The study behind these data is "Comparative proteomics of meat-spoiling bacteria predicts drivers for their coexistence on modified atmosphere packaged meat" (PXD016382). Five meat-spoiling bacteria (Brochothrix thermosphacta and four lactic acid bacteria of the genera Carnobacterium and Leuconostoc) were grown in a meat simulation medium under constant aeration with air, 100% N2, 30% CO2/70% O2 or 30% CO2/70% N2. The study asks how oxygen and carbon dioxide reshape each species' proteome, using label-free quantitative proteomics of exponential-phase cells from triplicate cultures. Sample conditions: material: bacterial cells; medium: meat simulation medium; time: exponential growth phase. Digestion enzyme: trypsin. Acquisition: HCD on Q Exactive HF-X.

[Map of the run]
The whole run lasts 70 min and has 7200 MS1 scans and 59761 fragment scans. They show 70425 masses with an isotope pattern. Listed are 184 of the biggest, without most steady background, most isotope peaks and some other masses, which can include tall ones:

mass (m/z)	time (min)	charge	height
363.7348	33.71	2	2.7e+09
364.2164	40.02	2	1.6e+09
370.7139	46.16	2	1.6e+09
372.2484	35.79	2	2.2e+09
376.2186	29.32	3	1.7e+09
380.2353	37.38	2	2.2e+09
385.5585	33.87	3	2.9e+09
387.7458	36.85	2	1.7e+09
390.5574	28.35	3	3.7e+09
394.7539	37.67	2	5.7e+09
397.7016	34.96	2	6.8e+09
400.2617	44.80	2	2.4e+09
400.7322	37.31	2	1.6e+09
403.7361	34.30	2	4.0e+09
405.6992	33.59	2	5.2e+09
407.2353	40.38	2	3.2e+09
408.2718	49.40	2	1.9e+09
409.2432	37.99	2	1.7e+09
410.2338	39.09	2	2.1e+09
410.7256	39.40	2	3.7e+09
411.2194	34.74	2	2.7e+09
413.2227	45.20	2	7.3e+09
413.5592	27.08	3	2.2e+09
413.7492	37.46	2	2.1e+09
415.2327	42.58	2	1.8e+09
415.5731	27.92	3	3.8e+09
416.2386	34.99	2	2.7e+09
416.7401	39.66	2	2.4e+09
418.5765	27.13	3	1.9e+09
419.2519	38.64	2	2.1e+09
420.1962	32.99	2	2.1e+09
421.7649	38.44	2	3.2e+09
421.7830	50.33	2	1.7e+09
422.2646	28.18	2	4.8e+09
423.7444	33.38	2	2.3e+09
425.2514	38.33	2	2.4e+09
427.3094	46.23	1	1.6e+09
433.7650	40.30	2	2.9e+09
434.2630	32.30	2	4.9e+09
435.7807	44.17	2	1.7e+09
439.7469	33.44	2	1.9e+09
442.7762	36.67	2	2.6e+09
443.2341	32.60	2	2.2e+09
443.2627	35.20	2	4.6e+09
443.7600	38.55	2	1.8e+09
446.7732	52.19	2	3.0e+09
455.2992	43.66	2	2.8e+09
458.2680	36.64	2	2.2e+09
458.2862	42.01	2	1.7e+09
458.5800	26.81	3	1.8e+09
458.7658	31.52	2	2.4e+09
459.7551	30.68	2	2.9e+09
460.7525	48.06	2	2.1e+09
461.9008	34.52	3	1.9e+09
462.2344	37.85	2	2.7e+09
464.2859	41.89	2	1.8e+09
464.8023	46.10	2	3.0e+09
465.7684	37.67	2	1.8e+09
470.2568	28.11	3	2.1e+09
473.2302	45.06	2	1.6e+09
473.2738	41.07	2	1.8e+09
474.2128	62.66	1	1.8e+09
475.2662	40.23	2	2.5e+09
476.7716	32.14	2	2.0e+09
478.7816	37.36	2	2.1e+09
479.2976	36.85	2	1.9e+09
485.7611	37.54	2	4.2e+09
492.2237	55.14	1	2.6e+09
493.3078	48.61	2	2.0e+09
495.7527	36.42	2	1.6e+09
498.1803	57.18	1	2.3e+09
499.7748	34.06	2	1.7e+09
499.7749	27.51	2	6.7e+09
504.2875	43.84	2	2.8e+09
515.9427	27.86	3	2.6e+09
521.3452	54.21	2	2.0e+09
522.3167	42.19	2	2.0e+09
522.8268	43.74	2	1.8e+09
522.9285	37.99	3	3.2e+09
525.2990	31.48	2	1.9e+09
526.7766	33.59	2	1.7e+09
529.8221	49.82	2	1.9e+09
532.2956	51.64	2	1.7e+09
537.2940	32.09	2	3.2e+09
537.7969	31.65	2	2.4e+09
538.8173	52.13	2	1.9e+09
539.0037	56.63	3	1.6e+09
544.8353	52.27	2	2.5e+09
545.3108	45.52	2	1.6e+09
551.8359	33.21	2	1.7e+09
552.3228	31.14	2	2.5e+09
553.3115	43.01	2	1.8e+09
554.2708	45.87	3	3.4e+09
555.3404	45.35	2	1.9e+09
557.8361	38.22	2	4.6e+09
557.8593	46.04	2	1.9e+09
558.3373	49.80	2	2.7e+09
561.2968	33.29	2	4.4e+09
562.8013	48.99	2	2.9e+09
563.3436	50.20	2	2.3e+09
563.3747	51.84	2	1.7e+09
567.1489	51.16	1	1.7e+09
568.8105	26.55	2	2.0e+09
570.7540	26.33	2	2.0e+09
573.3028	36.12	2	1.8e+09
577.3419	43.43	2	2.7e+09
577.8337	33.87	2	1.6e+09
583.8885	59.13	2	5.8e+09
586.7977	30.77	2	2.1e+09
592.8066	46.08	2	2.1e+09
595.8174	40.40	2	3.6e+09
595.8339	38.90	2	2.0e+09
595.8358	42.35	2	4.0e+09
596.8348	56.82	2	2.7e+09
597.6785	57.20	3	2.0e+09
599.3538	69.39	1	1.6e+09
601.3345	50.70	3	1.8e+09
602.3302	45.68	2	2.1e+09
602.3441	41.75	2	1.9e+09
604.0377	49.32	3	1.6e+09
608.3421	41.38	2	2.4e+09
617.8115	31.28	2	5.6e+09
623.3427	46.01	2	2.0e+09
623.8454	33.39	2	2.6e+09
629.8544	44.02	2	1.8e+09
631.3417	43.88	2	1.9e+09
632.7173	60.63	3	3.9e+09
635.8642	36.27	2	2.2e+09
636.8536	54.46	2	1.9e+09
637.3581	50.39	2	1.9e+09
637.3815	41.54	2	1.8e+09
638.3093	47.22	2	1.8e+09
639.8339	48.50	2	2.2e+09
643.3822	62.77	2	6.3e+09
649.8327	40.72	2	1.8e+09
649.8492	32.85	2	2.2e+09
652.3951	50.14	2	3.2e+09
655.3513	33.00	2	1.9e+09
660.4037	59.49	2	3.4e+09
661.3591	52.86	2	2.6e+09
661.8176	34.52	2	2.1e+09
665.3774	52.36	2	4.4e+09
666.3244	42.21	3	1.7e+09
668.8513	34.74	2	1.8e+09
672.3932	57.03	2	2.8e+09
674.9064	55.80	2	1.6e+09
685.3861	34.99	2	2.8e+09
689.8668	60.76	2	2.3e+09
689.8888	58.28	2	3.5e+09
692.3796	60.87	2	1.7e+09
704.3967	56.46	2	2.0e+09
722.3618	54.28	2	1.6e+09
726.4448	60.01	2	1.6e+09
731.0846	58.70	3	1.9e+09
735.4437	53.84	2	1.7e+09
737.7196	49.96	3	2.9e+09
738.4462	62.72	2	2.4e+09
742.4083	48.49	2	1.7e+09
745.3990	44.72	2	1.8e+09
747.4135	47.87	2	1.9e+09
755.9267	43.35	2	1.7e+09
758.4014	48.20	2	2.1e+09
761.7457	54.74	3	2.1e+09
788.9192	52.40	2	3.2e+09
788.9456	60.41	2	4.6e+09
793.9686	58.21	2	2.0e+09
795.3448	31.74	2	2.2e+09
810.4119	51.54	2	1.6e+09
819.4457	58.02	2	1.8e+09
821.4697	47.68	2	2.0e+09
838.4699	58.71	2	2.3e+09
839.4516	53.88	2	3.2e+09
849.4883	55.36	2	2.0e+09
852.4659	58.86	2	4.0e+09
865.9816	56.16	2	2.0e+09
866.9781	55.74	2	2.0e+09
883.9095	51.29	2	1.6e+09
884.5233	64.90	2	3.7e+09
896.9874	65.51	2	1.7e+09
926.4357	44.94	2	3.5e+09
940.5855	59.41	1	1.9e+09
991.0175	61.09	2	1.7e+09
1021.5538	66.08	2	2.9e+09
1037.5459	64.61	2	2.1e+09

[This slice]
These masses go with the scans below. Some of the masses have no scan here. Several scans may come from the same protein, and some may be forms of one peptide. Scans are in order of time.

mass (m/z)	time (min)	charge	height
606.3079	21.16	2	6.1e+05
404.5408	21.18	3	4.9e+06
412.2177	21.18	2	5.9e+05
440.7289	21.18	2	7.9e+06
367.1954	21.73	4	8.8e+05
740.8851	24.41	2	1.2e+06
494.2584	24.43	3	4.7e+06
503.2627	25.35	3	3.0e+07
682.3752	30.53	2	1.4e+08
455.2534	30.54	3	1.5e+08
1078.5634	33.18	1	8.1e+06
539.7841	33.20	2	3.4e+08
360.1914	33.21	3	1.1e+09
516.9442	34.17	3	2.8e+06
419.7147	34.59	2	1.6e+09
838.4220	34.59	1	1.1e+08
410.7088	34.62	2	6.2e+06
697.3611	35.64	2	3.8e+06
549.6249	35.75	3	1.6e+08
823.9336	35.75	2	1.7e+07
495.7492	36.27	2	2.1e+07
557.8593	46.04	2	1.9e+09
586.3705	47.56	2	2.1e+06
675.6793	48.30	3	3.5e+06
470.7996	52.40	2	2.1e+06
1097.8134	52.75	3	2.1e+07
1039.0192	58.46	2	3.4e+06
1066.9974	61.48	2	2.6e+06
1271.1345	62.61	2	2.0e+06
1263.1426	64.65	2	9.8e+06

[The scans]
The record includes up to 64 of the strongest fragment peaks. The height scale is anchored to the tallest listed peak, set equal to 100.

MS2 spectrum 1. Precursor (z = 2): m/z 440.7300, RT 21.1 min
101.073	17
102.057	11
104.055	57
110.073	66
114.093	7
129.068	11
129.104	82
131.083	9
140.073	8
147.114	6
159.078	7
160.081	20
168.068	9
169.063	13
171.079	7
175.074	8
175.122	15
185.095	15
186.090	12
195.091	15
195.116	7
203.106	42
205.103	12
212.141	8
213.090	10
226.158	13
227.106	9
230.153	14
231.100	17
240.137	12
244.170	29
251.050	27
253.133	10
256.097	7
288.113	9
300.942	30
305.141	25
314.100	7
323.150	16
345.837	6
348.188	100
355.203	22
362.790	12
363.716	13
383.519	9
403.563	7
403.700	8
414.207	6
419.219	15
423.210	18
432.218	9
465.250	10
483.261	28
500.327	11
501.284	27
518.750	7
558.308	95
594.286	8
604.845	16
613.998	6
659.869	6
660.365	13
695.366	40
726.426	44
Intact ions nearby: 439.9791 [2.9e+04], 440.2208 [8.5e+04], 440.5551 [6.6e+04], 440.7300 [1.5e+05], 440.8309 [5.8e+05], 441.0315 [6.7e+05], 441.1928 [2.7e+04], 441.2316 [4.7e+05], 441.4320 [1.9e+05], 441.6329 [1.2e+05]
Likeliest peptide: GQHGPTQR (95%)
Source protein: Small ribosomal subunit protein uS4 (rpsD, A0A1D2KMZ7)
Annotated peaks: Q immonium 101.073, H immonium 110.073, b2-17 169.063, y1 175.122, b2 186.090, b3-18 305.141, b3 323.150, y6^2+ 348.188, y7-17^2+ 403.700, p-17^2+ 432.218, y4 501.284, y5 558.308, y6 695.366

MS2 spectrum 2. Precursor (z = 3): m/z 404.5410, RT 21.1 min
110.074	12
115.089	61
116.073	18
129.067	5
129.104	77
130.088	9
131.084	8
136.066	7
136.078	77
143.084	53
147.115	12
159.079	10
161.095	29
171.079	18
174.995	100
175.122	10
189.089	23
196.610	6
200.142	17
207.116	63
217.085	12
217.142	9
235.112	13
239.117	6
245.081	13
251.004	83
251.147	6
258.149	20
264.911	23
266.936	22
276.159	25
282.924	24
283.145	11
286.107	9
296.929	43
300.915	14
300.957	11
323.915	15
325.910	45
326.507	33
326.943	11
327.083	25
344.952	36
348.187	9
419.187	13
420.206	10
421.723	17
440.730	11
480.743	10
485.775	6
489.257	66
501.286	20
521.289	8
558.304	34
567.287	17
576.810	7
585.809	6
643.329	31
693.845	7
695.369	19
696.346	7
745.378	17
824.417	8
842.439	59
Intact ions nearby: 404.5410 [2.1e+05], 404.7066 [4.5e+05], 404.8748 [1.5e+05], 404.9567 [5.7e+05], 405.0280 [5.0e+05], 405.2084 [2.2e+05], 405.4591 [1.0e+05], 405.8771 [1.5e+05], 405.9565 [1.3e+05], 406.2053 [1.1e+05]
Compared with scan 1, this peptide measures about 331.16 Da heavier. The two peak together, so the shorter may have broken off the longer in the ion source. The peaks in common include that scan's y1, y4, y5, y6 and y6^2+.
Likeliest peptide: YAPGQHGPTQR (99%)
Source protein: Small ribosomal subunit protein uS4 (rpsD, A0A1D2KMZ7)
Annotated peaks: H immonium 110.074, Y immonium 136.078, y1 175.122, a2 207.116, b2 235.112, y4^2+ 251.147, int PGQ 283.145, y9^3+ 326.507, y6^2+ 348.187, int PGQH 420.206, y8^2+ 440.730, y9-17^2+ 480.743, y9^2+ 489.257, y4 501.286, y5 558.304, y6 695.369

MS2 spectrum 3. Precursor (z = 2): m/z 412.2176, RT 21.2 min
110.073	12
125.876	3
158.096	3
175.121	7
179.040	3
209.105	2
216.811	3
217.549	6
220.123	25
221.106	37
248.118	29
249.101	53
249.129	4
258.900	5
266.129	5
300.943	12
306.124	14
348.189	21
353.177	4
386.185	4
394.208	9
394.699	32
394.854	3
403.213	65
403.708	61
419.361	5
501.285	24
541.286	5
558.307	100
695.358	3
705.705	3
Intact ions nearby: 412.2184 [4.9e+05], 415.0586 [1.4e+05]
Compared with scan 1, this peptide measures about 57.02 Da lighter. The two peak together, so the shorter may have broken off the longer in the ion source. Recurring here: that scan's y1, y4, y5 and y6^2+. Shifted by that mass: scan 1's b3 to 266.129 (b2 here).
Likeliest peptide: QHGPTQR (98%)
Source protein: Small ribosomal subunit protein uS4 (rpsD, A0A1D2KMZ7)
Annotated peaks: H immonium 110.073, y1-17 158.096, y1 175.121, b2-18 248.118, b2-17 249.101, b2 266.129, b3-17 306.124, y6^2+ 348.189, p-18^2+ 403.213, p-17^2+ 403.708, y4 501.285, y5-17 541.286, y5 558.307

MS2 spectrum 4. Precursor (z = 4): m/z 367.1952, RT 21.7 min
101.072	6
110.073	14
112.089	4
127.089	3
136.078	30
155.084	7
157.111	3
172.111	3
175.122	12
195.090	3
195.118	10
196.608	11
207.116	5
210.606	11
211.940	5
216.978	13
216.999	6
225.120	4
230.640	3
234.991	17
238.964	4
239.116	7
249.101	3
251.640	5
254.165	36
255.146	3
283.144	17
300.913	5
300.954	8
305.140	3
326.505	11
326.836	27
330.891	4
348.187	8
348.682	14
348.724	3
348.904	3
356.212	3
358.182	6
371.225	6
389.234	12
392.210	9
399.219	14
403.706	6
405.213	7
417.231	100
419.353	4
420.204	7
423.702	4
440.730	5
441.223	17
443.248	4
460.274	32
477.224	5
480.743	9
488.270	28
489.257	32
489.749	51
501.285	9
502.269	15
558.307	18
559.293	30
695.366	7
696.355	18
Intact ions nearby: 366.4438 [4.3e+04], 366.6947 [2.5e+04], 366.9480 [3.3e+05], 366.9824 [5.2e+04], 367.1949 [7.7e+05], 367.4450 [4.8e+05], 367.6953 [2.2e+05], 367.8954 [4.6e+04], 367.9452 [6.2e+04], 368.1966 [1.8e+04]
Likeliest peptide: RPYAPGQHGPTQ(+0.98)R (95%)
Source protein: Small ribosomal subunit protein uS4 (rpsD, A0A1D2KMZ7)
Annotated peaks: Q immonium 101.072, H immonium 110.073, R-17 immonium 112.089, int PG-28 127.089, Y immonium 136.078, int PG 155.084, y1-18 157.111, y1 175.122, int HG 195.090, y4^2+ 251.640, b2 254.165, int PGQ 283.144, y9^3+ 326.836, y6^2+ 348.682, a3 389.234, b3-18 399.219, y7-18^2+ 403.706, y3 405.213, b3 417.231, int PGQH 420.204, y8^2+ 441.223, a4 460.274, y9-18^2+ 480.743, b4 488.270, p^3+ 489.257, y9^2+ 489.749, y4 502.269, y5 559.293, y6 696.355

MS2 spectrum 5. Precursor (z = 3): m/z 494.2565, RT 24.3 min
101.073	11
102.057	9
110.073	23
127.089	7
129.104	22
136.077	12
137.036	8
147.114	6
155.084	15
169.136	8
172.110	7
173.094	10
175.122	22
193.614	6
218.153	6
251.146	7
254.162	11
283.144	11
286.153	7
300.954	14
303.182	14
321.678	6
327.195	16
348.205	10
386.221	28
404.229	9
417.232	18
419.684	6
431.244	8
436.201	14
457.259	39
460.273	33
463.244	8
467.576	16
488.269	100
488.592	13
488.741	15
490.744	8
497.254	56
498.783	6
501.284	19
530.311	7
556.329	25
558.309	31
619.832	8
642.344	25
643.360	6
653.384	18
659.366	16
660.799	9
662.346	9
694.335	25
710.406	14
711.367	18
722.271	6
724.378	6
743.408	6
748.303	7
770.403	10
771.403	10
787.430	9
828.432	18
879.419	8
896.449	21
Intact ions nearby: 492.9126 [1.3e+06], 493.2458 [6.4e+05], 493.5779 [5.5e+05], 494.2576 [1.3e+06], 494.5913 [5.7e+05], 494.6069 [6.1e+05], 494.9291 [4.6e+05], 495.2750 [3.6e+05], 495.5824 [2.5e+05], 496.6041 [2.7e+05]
Against scan 4, this peptide measures about 15.00 Da heavier. Shared peaks include scan 4's b2, b3, b4 and y1. Moved by the same mass, divided by the ion's charge: that scan's y6 to 711.367, y9^2+ to 497.254.
Likeliest peptide: RPYAPGQH(+15.99)GPTQR (90%)
Source protein: Small ribosomal subunit protein uS4 (rpsD, A0A1D2KMZ7)
Annotated peaks: Q immonium 101.073, H immonium 110.073, int PG-28 127.089, Y immonium 136.077, int PG 155.084, y1 175.122, y3-18^2+ 193.614, y4^2+ 251.146, b2 254.162, int PGQ 283.144, y2-17 286.153, y2 303.182, b6^2+ 321.678, y3-18 386.221, y3 404.229, b3 417.232, int PGQH(+15.99) 436.201, a4 460.273, b4 488.269, y9-17^2+ 488.741, b9^2+ 490.744, y9^2+ 497.254, y4 501.284, y5 558.309, b6 642.344, y6-17 694.335, y6 711.367, b7 770.403, y8-17 879.419, y8 896.449

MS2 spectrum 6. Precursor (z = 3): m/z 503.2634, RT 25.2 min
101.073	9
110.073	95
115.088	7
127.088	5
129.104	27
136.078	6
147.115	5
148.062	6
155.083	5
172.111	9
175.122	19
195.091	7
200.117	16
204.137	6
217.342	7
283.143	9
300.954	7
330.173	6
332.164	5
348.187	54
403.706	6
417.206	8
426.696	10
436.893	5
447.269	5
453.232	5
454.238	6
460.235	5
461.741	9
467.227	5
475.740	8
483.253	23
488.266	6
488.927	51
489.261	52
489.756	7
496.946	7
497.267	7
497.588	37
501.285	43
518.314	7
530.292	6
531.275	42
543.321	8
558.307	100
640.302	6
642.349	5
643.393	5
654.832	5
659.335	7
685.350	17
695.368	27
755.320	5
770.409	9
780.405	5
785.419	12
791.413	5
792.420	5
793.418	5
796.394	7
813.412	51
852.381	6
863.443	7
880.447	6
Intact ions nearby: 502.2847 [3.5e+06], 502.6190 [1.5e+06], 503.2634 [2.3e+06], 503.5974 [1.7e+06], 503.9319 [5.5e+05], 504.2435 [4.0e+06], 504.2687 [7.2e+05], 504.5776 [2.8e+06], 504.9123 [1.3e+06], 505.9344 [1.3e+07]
Relative to scan 5, this peptide measures about 27.02 Da heavier. Shared peaks include that scan's y1, y4 and y5.
Likeliest peptide: (+43.01)-RPYAPGQHGPTQR (80%); or something unlisted (20%)
Source protein: Small ribosomal subunit protein uS4 (rpsD, A0A1D2KMZ7), if the peptide is right
Annotated peaks: Q immonium 101.073, H immonium 110.073, int PG-28 127.088, Y immonium 136.078, int PG 155.083, y1 175.122, int HG 195.091, b1 200.117, int PGQ 283.143, int PYA 332.164, y6^2+ 348.187, y7-17^2+ 403.706, y12^3+ 436.893, b3 460.235, b8-17^2+ 467.227, b8^2+ 475.740, y9^2+ 489.261, p-17^3+ 497.588, y4 501.285, b4 531.275, y5 558.307, y12^2+ 654.832, b6 685.350, y6 695.368, a7 785.419, b7 813.412, y8 880.447

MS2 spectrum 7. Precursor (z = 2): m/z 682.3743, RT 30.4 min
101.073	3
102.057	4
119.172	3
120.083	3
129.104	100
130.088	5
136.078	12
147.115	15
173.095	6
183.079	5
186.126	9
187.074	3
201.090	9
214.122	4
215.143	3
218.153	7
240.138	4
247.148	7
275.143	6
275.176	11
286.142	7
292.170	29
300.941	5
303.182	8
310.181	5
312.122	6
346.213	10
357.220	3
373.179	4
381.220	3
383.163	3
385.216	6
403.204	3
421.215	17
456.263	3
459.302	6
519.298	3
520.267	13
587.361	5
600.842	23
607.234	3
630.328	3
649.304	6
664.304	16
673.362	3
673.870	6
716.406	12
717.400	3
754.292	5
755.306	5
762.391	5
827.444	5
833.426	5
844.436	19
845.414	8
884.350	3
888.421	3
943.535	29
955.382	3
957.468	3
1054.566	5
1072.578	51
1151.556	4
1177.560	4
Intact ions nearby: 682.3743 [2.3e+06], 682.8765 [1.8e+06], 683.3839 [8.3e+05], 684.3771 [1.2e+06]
Likeliest peptide: YKEVQEQLAGAK (99%)
Source protein: Peptide chain release factor 1 (prfA, A0A1D2KDG6)
Annotated peaks: Q immonium 101.073, E immonium 102.057, y1-18 129.104, y1-17 130.088, Y immonium 136.078, y1 147.115, y2 218.153, b2-17 275.143, y3 275.176, b2 292.170, y4 346.213, int KEV 357.220, b3-18 403.204, b3 421.215, y5 459.302, y6 587.361, y11^2+ 600.842, b5-18 630.328, p-18^2+ 673.362, y7 716.406, y8-17 827.444, b7-17 888.421, y9 943.535, y10-18 1054.566, y10 1072.578

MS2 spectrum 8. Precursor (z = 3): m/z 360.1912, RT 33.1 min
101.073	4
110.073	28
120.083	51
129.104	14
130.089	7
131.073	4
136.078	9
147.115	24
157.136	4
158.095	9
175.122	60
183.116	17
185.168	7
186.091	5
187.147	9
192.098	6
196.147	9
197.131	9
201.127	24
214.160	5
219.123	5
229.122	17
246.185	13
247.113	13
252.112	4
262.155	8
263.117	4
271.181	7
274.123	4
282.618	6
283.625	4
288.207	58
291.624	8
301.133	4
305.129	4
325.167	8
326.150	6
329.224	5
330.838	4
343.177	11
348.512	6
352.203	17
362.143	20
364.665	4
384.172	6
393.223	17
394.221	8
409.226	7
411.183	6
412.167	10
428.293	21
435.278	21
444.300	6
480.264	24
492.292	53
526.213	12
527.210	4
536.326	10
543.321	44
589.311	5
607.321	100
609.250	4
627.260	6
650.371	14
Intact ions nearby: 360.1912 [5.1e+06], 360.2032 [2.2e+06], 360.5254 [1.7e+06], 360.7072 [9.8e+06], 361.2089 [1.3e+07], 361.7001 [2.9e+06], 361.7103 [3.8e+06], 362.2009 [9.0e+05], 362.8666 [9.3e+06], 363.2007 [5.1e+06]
Likeliest peptide: QYHNTFLR (99%)
Source protein: Small ribosomal subunit protein uS4 (rpsD, A0A1D2KMZ7)
Annotated peaks: a1 101.073, H immonium 110.073, F immonium 120.083, Y immonium 136.078, y1-17 158.095, y1 175.122, b4-18^2+ 263.117, y2-17 271.181, b2-18 274.123, y2 288.207, y6^2+ 394.221, b3-18 411.183, b3-17 412.167, y3 435.278, b4-17 526.213, y4 536.326, b5-17 627.260, y5 650.371

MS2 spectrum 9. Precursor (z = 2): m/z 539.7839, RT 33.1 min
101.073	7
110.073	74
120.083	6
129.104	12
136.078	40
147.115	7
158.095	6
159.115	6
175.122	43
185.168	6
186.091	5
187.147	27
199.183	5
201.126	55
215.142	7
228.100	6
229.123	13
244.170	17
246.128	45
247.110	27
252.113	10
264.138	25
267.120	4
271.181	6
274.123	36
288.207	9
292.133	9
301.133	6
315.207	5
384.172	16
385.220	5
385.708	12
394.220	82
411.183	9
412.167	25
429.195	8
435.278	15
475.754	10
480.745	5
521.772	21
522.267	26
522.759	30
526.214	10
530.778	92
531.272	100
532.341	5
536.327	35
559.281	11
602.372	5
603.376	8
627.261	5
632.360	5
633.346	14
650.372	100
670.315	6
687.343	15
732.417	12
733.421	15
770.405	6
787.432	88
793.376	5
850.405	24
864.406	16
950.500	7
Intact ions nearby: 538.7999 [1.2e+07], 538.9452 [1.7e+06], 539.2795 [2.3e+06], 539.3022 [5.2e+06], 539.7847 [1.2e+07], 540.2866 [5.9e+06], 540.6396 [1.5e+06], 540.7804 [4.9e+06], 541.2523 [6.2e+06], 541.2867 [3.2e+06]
Same neutral mass as scan 8, at another charge and at about the same time. The peaks in common include scan 8's y1, y2, y3, y4, y5 and y6^2+.
Likeliest peptide: QYHNTFLR (99%)
Source protein: Small ribosomal subunit protein uS4 (rpsD, A0A1D2KMZ7)
Annotated peaks: a1 101.073, H immonium 110.073, F immonium 120.083, Y immonium 136.078, y1-17 158.095, y1 175.122, int HN 252.113, a2 264.138, y2-17 271.181, b2-18 274.123, y2 288.207, b2 292.133, int YH 301.133, y6-17^2+ 385.708, y6^2+ 394.220, b3-18 411.183, b3-17 412.167, b3 429.195, y3 435.278, y7^2+ 475.754, b4-17 526.214, p-18^2+ 530.778, p-17^2+ 531.272, y4 536.327, b5-17 627.261, y5-18 632.360, y5-17 633.346, y5 650.372, y6-17 770.405, y6 787.432, y7 950.500
Apparently also in the isolation window: DLYQDEAPK/2 at m/z 539.76, with y1 147.115, b2 229.123, y2 244.170, y3 315.207, y5 559.281, y6 687.343, y7 850.405

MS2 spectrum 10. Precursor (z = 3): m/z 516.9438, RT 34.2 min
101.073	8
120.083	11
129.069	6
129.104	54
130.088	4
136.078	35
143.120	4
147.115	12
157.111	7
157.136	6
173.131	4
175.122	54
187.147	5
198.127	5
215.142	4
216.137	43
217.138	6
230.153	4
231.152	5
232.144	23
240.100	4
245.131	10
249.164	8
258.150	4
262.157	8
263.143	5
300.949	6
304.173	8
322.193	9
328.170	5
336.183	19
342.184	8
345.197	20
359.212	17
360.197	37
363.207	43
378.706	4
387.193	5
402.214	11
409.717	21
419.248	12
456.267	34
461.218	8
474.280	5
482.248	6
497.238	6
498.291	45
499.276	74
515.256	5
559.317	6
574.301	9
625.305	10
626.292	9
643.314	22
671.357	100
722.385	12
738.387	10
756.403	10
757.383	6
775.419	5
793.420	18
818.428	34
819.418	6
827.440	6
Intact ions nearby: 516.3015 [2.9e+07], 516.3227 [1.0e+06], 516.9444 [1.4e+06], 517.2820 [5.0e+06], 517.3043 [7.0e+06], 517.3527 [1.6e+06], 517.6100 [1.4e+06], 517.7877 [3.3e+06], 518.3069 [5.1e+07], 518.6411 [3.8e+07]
Likeliest peptide: TKLSEYALQQQ(-17.03)EK (45%); or TKLSEYALQQ(-17.03)QEK (25%); or TKLSEYALQ(-17.03)QQEK (5%); or something unlisted (25%)
The site of the modification is ambiguous.
Source protein: Small ribosomal subunit protein uS4 (rpsD, A0A1D2KMZ7), if the peptide is right
Annotated peaks (best match): Q immonium 101.073, y1-18 129.104, y1-17 130.088, Y immonium 136.078, y1 147.115, b2 230.153, y2-18 258.150, y6^2+ 378.706, y3 387.193, y4-18 497.238, y4 515.256, b5 559.317, y5-18 625.305, y5-17 626.292, y5 643.314, b6 722.385, y6-18 738.387, y6 756.403, b7-18 775.419, b7 793.420, y7 827.440

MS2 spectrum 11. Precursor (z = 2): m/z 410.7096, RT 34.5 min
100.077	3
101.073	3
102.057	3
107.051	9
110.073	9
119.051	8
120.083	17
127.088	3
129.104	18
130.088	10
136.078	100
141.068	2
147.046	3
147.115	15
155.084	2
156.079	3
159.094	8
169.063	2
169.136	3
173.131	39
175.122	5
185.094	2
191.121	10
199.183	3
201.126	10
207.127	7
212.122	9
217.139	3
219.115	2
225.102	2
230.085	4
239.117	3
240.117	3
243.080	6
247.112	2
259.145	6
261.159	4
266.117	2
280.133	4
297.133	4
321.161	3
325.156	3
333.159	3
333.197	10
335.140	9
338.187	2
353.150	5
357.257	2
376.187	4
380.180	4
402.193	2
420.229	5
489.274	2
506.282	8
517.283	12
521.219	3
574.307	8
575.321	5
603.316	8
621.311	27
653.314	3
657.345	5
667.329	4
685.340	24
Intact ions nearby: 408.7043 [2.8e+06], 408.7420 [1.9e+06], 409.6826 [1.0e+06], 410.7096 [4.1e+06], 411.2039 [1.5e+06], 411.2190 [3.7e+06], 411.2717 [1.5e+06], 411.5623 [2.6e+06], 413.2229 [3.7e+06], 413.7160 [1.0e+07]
Likeliest peptide: YT(-18.01)GPSWK (90%)
Source protein: Small ribosomal subunit protein uS4 (rpsD, A0A1D2KMZ7)
Annotated peaks: y1-18 129.104, y1-17 130.088, Y immonium 136.078, y1 147.115, W immonium 159.094, a2 219.115, b2 247.112, y4^2+ 259.145, int T(-18.01)GPS 325.156, y2 333.197, p-17^2+ 402.193, y3 420.229, y4 517.283, y5 574.307, y6 657.345

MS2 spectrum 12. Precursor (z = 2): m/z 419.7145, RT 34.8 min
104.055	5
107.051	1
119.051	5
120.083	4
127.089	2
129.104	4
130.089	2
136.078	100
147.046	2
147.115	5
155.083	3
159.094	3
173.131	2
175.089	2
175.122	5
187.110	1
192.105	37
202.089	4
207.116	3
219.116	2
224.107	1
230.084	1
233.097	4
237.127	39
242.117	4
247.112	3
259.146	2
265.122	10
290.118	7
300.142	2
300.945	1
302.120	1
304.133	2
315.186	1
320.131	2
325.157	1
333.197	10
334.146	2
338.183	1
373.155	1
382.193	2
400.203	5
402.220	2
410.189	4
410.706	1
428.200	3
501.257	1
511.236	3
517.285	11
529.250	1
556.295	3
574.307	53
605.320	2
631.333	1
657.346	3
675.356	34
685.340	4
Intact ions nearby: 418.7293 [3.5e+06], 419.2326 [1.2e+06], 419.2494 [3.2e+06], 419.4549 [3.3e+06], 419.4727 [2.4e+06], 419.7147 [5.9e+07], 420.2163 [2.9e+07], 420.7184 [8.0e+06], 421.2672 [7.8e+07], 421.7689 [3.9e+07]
Compared with scan 11, this peptide measures about 18.01 Da heavier. The peaks in common include scan 11's y1, y2, y4, y4^2+ and y5. Shifted by that mass: that scan's b2 to 265.122, y6 to 675.356.
Likeliest peptide: YTGPSWK (98%)
Source protein: Small ribosomal subunit protein uS4 (rpsD, A0A1D2KMZ7)
Annotated peaks: int GP-28 127.089, y1-18 129.104, y1-17 130.089, Y immonium 136.078, y1 147.115, int GP 155.083, W immonium 159.094, int GPS-18 224.107, a2 237.127, int GPS 242.117, b2-18 247.112, y4^2+ 259.146, b2 265.122, b3-18 304.133, y2-18 315.186, y2 333.197, y6^2+ 338.183, y3-18 402.220, p-18^2+ 410.706, int GPSW 428.200, y4 517.285, y5-18 556.295, y5 574.307, y6-18 657.346, y6 675.356

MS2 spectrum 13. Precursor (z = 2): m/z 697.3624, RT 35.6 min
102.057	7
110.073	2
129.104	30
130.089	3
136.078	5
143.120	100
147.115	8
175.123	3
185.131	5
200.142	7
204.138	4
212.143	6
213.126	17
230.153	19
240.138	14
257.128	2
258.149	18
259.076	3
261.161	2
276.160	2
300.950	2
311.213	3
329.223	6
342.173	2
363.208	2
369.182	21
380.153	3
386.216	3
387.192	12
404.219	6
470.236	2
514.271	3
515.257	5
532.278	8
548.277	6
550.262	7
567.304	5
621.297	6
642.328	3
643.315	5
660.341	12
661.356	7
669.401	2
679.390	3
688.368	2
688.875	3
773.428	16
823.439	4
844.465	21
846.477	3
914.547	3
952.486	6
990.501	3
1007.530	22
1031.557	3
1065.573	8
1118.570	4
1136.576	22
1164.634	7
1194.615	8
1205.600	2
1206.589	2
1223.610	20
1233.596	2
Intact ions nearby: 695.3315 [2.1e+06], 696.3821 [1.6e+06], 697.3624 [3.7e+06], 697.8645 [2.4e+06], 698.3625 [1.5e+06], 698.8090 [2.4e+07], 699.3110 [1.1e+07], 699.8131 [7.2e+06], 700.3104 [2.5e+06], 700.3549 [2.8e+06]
Likeliest peptide: (+57.02)-LSEYALQQQEK (85%); or something unlisted (15%)
Source protein: Small ribosomal subunit protein uS4 (rpsD, A0A1D2KMZ7)
Annotated peaks: E immonium 102.057, y1-18 129.104, y1-17 130.089, Y immonium 136.078, a1 143.120, y1 147.115, int AL 185.131, a2 230.153, b2-18 240.138, int QQ 257.128, b2 258.149, y2 276.160, b3-18 369.182, int SEY 380.153, b3 387.192, y3 404.219, y4-18 514.271, y4-17 515.257, y4 532.278, b4 550.262, b5 621.297, y5-18 642.328, y5-17 643.315, y5 660.341, y6 773.428, y7 844.465, b8 990.501, y8 1007.530, b9 1118.570, y9 1136.576, y10-18 1205.600, y10-17 1206.589, y10 1223.610

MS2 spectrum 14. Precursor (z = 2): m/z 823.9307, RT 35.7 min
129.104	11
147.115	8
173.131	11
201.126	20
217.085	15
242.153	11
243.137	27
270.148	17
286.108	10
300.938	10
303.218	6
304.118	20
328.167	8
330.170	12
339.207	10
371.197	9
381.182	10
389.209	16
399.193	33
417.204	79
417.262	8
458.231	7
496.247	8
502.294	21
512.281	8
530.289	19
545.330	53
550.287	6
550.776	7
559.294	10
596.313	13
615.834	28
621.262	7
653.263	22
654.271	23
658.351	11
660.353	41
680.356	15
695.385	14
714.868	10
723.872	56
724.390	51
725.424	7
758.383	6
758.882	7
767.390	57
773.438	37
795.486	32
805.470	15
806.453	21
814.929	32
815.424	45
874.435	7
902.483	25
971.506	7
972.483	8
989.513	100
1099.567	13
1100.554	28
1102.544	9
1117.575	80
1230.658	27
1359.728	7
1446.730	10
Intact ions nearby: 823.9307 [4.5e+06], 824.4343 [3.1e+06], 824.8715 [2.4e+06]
Likeliest peptide: ISSEIQSEIDQNRK (99%)
Source protein: Peptide chain release factor 1 (prfA, A0A1D2KDG6)
Annotated peaks: y1-18 129.104, y1 147.115, a2 173.131, b2 201.126, int SE 217.085, int IQ 242.153, int EI 243.137, b3-18 270.148, int SSE-18 286.108, y2 303.218, int SSE 304.118, int SEI 330.170, int EIQ 371.197, a4 389.209, b4-18 399.193, b4 417.204, y3 417.262, int SEIQ 458.231, a5 502.294, b5-18 512.281, b5 530.289, y9-18^2+ 550.287, y9-17^2+ 550.776, y9^2+ 559.294, y10^2+ 615.834, b6 658.351, y5 660.353, y11^2+ 680.356, y12-18^2+ 714.868, y12^2+ 723.872, y13-18^2+ 758.383, y13-17^2+ 758.882, y13^2+ 767.390, y6 773.438, p-18^2+ 814.929, p-17^2+ 815.424, b8 874.435, y7 902.483, y8-18 971.506, y8-17 972.483, y8 989.513, y9-18 1099.567, y9-17 1100.554, b10 1102.544, y9 1117.575, y10 1230.658, y12 1446.730

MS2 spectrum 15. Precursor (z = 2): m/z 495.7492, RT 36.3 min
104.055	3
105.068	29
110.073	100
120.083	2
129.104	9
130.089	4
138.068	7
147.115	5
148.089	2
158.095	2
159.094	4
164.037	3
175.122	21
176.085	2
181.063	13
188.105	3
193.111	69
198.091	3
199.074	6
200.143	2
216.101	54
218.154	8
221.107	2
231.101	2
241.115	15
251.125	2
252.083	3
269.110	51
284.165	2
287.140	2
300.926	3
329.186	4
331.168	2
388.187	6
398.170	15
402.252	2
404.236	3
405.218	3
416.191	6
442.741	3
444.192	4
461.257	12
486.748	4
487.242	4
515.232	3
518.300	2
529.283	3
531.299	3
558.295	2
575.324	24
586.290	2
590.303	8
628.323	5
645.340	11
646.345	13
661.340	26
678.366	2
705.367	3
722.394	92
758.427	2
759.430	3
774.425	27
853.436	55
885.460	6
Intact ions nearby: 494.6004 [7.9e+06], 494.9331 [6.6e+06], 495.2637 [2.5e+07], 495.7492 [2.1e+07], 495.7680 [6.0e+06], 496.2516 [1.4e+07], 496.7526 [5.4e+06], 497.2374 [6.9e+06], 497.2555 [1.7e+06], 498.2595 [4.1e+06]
Likeliest peptide: HMFGITER (90%)
Source protein: Small ribosomal subunit protein uS4 (rpsD, A0A1D2KMZ7)
Annotated peaks: M immonium 104.055, H immonium 110.073, F immonium 120.083, y1-17 158.095, y1 175.122, int TE 231.101, a2 241.115, b2 269.110, y2-17 287.140, a3 388.187, b3-18 398.170, y3 405.218, p-18^2+ 486.748, p-17^2+ 487.242, y4 518.300, y5-17 558.295, y5 575.324, b5 586.290, y6-17 705.367, y6 722.394, y7 853.436
Apparently also in the isolation window: SQIAEGWAK/2 at m/z 495.26, with y1 147.115, b2 216.101, y2 218.154, b3 329.186, y3 404.236, y4 461.257, y5 590.303, y6 661.340, y7 774.425

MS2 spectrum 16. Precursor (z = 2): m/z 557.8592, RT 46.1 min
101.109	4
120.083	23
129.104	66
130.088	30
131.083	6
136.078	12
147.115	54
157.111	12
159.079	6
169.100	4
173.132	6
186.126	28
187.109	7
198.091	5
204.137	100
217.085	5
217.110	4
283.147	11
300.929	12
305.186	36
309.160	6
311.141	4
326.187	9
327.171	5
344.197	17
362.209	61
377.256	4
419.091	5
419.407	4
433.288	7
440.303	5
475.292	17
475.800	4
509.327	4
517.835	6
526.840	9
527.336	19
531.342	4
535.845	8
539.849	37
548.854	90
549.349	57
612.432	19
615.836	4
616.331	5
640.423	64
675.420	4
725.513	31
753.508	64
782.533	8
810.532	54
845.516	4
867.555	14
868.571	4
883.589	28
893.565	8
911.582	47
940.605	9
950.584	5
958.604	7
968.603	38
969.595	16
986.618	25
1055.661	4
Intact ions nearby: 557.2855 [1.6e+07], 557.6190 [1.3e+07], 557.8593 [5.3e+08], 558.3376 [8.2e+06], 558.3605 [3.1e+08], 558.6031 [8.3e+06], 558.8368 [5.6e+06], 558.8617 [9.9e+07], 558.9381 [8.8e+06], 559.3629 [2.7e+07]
Likeliest peptide: RLGLSLLGTGK (60%); or RLGISLLGTGK (35%)
I/L variants: identical fragment masses.
Source protein: Small ribosomal subunit protein uS4 (rpsD, A0A1D2KMZ7)
Annotated peaks (best match): K immonium 101.109, y1-18 129.104, y1-17 130.088, int GT-28 131.083, y1 147.115, int GT 159.079, y2-18 186.126, y2-17 187.109, y2 204.137, y3 305.186, y4-18 344.197, y4 362.209, b7^2+ 377.256, b4 440.303, y5 475.292, b10-18^2+ 475.800, b5-18 509.327, b5 527.336, p-18^2+ 548.854, p-17^2+ 549.349, b6 640.423, y7 675.420, a7 725.513, b7 753.508, a8 782.533, b8 810.532, y9 845.516, a9 883.589, b9-18 893.565, b9 911.582, y10-18 940.605, b10-18 950.584, y10 958.604, b10 968.603

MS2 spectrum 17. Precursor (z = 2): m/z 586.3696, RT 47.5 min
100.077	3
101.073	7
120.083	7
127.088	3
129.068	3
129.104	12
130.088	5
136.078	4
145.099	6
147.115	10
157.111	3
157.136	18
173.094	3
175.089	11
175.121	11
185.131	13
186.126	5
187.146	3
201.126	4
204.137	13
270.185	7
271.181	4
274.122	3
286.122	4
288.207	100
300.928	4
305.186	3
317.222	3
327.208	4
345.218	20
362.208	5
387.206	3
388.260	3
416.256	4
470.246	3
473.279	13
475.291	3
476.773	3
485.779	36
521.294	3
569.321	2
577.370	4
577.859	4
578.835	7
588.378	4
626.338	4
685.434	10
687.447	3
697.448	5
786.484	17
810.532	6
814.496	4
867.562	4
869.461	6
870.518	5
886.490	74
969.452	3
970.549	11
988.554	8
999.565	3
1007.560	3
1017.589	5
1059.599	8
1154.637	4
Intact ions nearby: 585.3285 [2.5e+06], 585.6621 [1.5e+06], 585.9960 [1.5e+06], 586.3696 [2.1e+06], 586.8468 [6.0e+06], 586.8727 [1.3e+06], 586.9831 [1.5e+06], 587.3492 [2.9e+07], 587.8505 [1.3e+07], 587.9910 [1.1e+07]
Likeliest peptide: (+57.02)-RLGLSLLGTGK (30%); or (+57.02)-RLGISLLGTGK (5%); or something unlisted (65%)
I/L variants: identical fragment masses.
Source protein: Small ribosomal subunit protein uS4 (rpsD, A0A1D2KMZ7), if the peptide is right
Annotated peaks (best match): y1-18 129.104, y1-17 130.088, y1 147.115, y2-18 186.126, y2 204.137, y3 305.186, y4 362.208, y5 475.291, p-18^2+ 577.370, p-17^2+ 577.859, y6 588.378, b6 697.448, b7 810.532, b8 867.562

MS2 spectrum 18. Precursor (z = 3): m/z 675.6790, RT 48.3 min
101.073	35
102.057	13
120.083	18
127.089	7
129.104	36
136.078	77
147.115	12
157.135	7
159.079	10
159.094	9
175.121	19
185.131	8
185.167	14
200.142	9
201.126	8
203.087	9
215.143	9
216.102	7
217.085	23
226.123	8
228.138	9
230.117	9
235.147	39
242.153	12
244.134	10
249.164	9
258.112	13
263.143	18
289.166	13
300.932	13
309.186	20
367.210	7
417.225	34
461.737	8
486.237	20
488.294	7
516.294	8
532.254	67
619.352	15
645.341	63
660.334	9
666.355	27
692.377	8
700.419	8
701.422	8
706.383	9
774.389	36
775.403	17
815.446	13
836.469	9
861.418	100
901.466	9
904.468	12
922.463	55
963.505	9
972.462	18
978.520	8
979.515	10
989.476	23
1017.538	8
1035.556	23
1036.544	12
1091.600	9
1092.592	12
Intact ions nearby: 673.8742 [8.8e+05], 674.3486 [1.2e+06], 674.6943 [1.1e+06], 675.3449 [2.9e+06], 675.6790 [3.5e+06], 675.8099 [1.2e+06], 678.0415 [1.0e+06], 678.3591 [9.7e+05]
Likeliest peptide: VYDKISSEIQSEIDQNR isolated at M+1 (99%)
Source protein: Peptide chain release factor 1 (prfA, A0A1D2KDG6)
Annotated peaks: Q immonium 101.073, E immonium 102.057, Y immonium 136.078, y1 175.121, int IS 201.126, int QS 216.102, int SE 217.085, a2 235.147, int IQ 242.153, int DK 244.134, b2 263.143, y2 289.166, y3 417.225, b8^2+ 461.737, y8-18^2+ 486.237, y4 532.254, b5 619.352, y5 645.341, b6 706.383, y6 774.389, b7-18 775.403, y7 861.418, b8 922.463, y8-17 972.462, y8 989.476, b9-18 1017.538, b9 1035.556

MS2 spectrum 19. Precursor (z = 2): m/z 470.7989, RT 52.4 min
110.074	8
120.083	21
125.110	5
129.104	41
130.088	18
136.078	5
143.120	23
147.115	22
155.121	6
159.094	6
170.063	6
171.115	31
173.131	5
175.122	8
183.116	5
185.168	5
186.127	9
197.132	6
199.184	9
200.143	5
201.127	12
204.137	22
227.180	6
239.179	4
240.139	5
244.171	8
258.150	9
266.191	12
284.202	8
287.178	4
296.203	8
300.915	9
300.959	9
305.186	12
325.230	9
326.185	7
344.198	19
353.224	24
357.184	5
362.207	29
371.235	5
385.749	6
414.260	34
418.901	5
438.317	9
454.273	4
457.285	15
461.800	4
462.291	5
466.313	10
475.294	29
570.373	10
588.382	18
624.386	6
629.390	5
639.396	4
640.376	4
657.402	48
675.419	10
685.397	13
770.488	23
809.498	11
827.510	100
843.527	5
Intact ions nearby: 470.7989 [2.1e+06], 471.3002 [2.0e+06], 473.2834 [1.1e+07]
Likeliest peptide: LGLS(-18.01)LLGTGK (65%); or LGIS(-18.01)LLGTGK (15%); or LGISLLGT(-18.01)GK (10%)
Source protein: Small ribosomal subunit protein uS4 (rpsD, A0A1D2KMZ7)
Annotated peaks (best match): y1-18 129.104, y1-17 130.088, a2 143.120, y1 147.115, int LS(-18.01)-28 155.121, b2 171.115, int LS(-18.01) 183.116, y2-18 186.127, int LL-28 199.184, y2 204.137, int LL 227.180, int GLS(-18.01) 240.139, b3-18 266.191, b3 284.202, y3-18 287.178, int LS(-18.01)L 296.203, y3 305.186, a4 325.230, y4-18 344.198, b4 353.224, y4 362.207, y8^2+ 385.749, y9^2+ 414.260, a5 438.317, y5-18 457.285, p-18^2+ 461.800, p-17^2+ 462.291, b5 466.313, y5 475.294, y6-18 570.373, y6 588.382, y7-18 639.396, y7-17 640.376, y7 657.402, y8 770.488, y9-18 809.498, y9 827.510

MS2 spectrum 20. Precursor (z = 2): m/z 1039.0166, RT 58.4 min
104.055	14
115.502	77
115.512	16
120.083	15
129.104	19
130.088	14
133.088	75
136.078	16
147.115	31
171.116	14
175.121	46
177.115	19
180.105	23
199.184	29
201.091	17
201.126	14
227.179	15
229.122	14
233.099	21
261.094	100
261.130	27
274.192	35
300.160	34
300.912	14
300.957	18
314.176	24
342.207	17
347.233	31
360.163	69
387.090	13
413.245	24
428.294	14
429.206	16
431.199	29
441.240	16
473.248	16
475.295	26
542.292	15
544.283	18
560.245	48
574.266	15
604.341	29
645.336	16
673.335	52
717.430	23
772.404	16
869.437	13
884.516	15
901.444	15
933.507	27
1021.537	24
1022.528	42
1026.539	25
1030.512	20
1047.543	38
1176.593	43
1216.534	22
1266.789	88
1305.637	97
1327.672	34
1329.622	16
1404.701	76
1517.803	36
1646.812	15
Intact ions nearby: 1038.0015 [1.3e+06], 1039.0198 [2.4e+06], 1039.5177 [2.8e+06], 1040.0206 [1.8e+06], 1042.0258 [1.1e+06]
Likeliest peptide: MEVAELVEENSELEQSLK (99%)
Source protein: Peptide chain release factor 1 (prfA, A0A1D2KDG6)
Annotated peaks: M immonium 104.055, y1-18 129.104, y1-17 130.088, y1 147.115, int VA 171.116, int AE 201.091, int SL 201.126, int EV 229.122, a2 233.099, b2 261.094, int EVA 300.160, int AEL 314.176, int ELV 342.207, y3 347.233, b3 360.163, int VAEL 413.245, int EVAE 429.206, b4 431.199, y4 475.295, b5 560.245, y5 604.341, a6 645.336, b6 673.335, y6 717.430, b7 772.404, b8 901.444, y8 933.507, y9-17 1030.512, y9 1047.543, y10 1176.593, y11 1305.637, y12 1404.701, y13 1517.803, y14 1646.812

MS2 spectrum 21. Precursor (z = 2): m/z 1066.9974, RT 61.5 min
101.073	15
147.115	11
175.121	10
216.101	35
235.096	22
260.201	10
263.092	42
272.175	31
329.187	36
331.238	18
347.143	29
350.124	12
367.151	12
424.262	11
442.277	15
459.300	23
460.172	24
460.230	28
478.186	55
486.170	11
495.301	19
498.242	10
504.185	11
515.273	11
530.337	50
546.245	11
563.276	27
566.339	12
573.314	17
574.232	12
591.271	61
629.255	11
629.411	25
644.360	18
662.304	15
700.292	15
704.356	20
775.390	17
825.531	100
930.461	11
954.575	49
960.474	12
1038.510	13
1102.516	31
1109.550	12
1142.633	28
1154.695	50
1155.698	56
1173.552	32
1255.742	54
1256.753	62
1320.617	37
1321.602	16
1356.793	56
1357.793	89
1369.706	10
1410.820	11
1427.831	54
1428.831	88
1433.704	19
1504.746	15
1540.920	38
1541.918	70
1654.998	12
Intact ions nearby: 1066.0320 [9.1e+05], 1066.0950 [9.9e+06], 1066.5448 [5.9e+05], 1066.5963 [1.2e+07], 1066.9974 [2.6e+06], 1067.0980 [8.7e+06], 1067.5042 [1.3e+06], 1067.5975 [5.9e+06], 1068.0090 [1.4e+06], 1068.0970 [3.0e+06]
Likeliest peptide: GAAGGDEAALFAGDLFNM(+15.99)YAR (90%)
Source protein: Peptide chain release factor 1 (prfA, A0A1D2KDG6)
Annotated peaks: a2 101.073, y1 175.121, b8 629.255, b9 700.292, y7 930.461, y9-64 1038.510, y9 1102.516, y10-64 1109.550, y10 1173.552, y11 1320.617, y12-64 1369.706, y12 1433.704, y13 1504.746
Apparently also in the isolation window: MMSQILATTSLEPVVAQAIK/2 at m/z 1066.10, with y1 147.115, y2 260.201, b2 263.092, y3 331.238, b3 350.124, y4 459.300, b4 478.186, y5 530.337, b5 591.271, b6 704.356, b7 775.390, y8 825.531, y9 954.575, y11 1154.695, y12 1255.742, y13 1356.793, y14 1427.831, y15 1540.920

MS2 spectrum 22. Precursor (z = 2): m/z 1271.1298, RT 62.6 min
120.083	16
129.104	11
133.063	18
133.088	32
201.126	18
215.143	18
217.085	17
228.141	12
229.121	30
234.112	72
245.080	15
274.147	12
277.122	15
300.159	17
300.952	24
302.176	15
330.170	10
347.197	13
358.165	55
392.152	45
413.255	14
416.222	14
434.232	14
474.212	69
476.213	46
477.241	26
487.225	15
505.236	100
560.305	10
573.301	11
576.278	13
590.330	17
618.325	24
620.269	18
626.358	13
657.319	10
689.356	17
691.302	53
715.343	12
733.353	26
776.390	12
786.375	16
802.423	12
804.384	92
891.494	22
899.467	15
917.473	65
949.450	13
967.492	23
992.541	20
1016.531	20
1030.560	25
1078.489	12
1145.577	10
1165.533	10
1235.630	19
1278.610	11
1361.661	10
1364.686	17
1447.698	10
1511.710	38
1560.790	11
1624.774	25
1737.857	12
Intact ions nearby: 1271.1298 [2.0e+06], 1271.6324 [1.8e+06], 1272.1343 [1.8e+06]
Likeliest peptide: IDEFIDALIM(+15.99)EDQTSKLESLTN (90%)
Source protein: Peptide chain release factor 1 (prfA, A0A1D2KDG6)
Annotated peaks: F immonium 120.083, y1 133.063, a2 201.126, int LT 215.143, y2-17 217.085, b2 229.121, y2 234.112, int DE 245.080, int EF 277.122, int IDA 300.159, int SLT 302.176, a3 330.170, y3 347.197, b3 358.165, int DEF 392.152, y4-18 416.222, y4 434.232, a4 477.241, b4-18 487.225, b4 505.236, a5 590.330, b5 618.325, b6-18 715.343, b6 733.353, a7 776.390, b7-18 786.375, b7 804.384, y8 891.494, b8-18 899.467, b8 917.473, y9 992.541, b9 1030.560, b20-18^2+ 1145.577, y11 1235.630, y12 1364.686, y13 1511.710, y14-64 1560.790

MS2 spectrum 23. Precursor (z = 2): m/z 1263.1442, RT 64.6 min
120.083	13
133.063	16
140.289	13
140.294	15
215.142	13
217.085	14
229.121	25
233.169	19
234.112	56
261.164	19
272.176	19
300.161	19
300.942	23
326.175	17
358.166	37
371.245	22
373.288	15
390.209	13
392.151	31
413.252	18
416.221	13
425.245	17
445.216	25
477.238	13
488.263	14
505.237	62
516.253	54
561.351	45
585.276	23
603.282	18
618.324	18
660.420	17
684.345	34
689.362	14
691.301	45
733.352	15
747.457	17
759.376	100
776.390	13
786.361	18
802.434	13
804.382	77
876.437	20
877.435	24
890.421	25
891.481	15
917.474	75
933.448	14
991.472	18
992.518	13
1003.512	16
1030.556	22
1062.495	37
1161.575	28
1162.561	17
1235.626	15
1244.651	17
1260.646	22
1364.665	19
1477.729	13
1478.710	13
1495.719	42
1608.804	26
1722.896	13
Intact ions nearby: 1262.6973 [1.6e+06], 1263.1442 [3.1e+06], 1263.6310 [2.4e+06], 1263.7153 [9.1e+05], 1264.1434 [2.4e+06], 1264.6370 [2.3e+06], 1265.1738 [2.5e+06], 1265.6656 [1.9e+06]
Relative to scan 22, this peptide measures about 15.97 Da lighter. The peaks in common include scan 22's b7, b8, b9, y1, y2, y8, y11 and y12. Shifted by that mass: that scan's y13 to 1495.719.
Likeliest peptide: IDEFIDALIMEDQTSKLESLTN (99%)
Source protein: Peptide chain release factor 1 (prfA, A0A1D2KDG6)
Annotated peaks: F immonium 120.083, y1 133.063, y2-17 217.085, b2 229.121, y2 234.112, int IDA 300.161, b3 358.166, int EFI 390.209, int DEF 392.151, y4-18 416.221, a4 477.238, b4 505.237, b5 618.324, b6 733.352, a7 776.390, b7 804.382, y8 891.481, b8 917.474, b9 1030.556, y11 1235.626, y12 1364.665, y13-18 1477.729, y13-17 1478.710, y13 1495.719, y14 1608.804

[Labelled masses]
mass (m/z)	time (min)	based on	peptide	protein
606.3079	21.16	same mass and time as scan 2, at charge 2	YAPGQHGPTQR	rpsD
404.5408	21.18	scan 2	YAPGQHGPTQR	rpsD
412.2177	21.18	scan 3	QHGPTQR	rpsD
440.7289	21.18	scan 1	GQHGPTQR	rpsD
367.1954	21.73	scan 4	RPYAPGQHGPTQ(+0.98)R	rpsD
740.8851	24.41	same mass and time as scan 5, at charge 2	RPYAPGQH(+15.99)GPTQR	rpsD
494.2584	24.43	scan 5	RPYAPGQH(+15.99)GPTQR	rpsD
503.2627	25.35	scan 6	(+43.01)-RPYAPGQHGPTQR (uncertain)	rpsD, if the peptide is right
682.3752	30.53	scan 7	YKEVQEQLAGAK	prfA
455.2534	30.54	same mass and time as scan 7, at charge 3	YKEVQEQLAGAK	prfA
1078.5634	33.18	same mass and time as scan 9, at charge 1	QYHNTFLR	rpsD
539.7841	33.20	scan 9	QYHNTFLR	rpsD
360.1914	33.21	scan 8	QYHNTFLR	rpsD
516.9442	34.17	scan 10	TKLSEYALQQQ(-17.03)EK (only a guess)	rpsD, if the peptide is right
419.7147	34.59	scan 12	YTGPSWK	rpsD
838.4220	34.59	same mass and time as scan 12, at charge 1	YTGPSWK	rpsD
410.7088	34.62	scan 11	YT(-18.01)GPSWK	rpsD
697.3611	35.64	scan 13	(+57.02)-LSEYALQQQEK	rpsD
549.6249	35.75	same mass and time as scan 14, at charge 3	ISSEIQSEIDQNRK	prfA
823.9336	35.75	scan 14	ISSEIQSEIDQNRK	prfA
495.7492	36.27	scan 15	HMFGITER	rpsD
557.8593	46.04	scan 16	RLGLSLLGTGK (I or L uncertain)	rpsD
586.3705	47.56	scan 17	(+57.02)-RLGLSLLGTGK (only a guess)	rpsD, if the peptide is right
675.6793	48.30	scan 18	VYDKISSEIQSEIDQNR isolated at M+1	prfA
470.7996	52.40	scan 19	LGLS(-18.01)LLGTGK (site uncertain)	rpsD
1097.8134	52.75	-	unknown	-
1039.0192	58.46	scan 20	MEVAELVEENSELEQSLK	prfA
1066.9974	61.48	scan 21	GAAGGDEAALFAGDLFNM(+15.99)YAR	prfA
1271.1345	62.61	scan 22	IDEFIDALIM(+15.99)EDQTSKLESLTN	prfA
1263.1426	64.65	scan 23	IDEFIDALIMEDQTSKLESLTN	prfA

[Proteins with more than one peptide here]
- Scans 1, 2, 3, 4, 5, 8, 9, 11, 12, 13, 15, 16 and 19: 10 peptides of Small ribosomal subunit protein uS4 (rpsD, A0A1D2KMZ7). These scans cover residues 4-10, 14-24, 29-41, 44-54 and 59-74 of its 200 residues. Scans 6, 10 and 17 may belong here too.
- Scans 7, 14, 18, 20, 21, 22 and 23: 6 peptides of Peptide chain release factor 1 (prfA, A0A1D2KDG6). These scans cover residues 51-62, 79-96, 116-136, 276-293 and 335-356 of its 356 residues.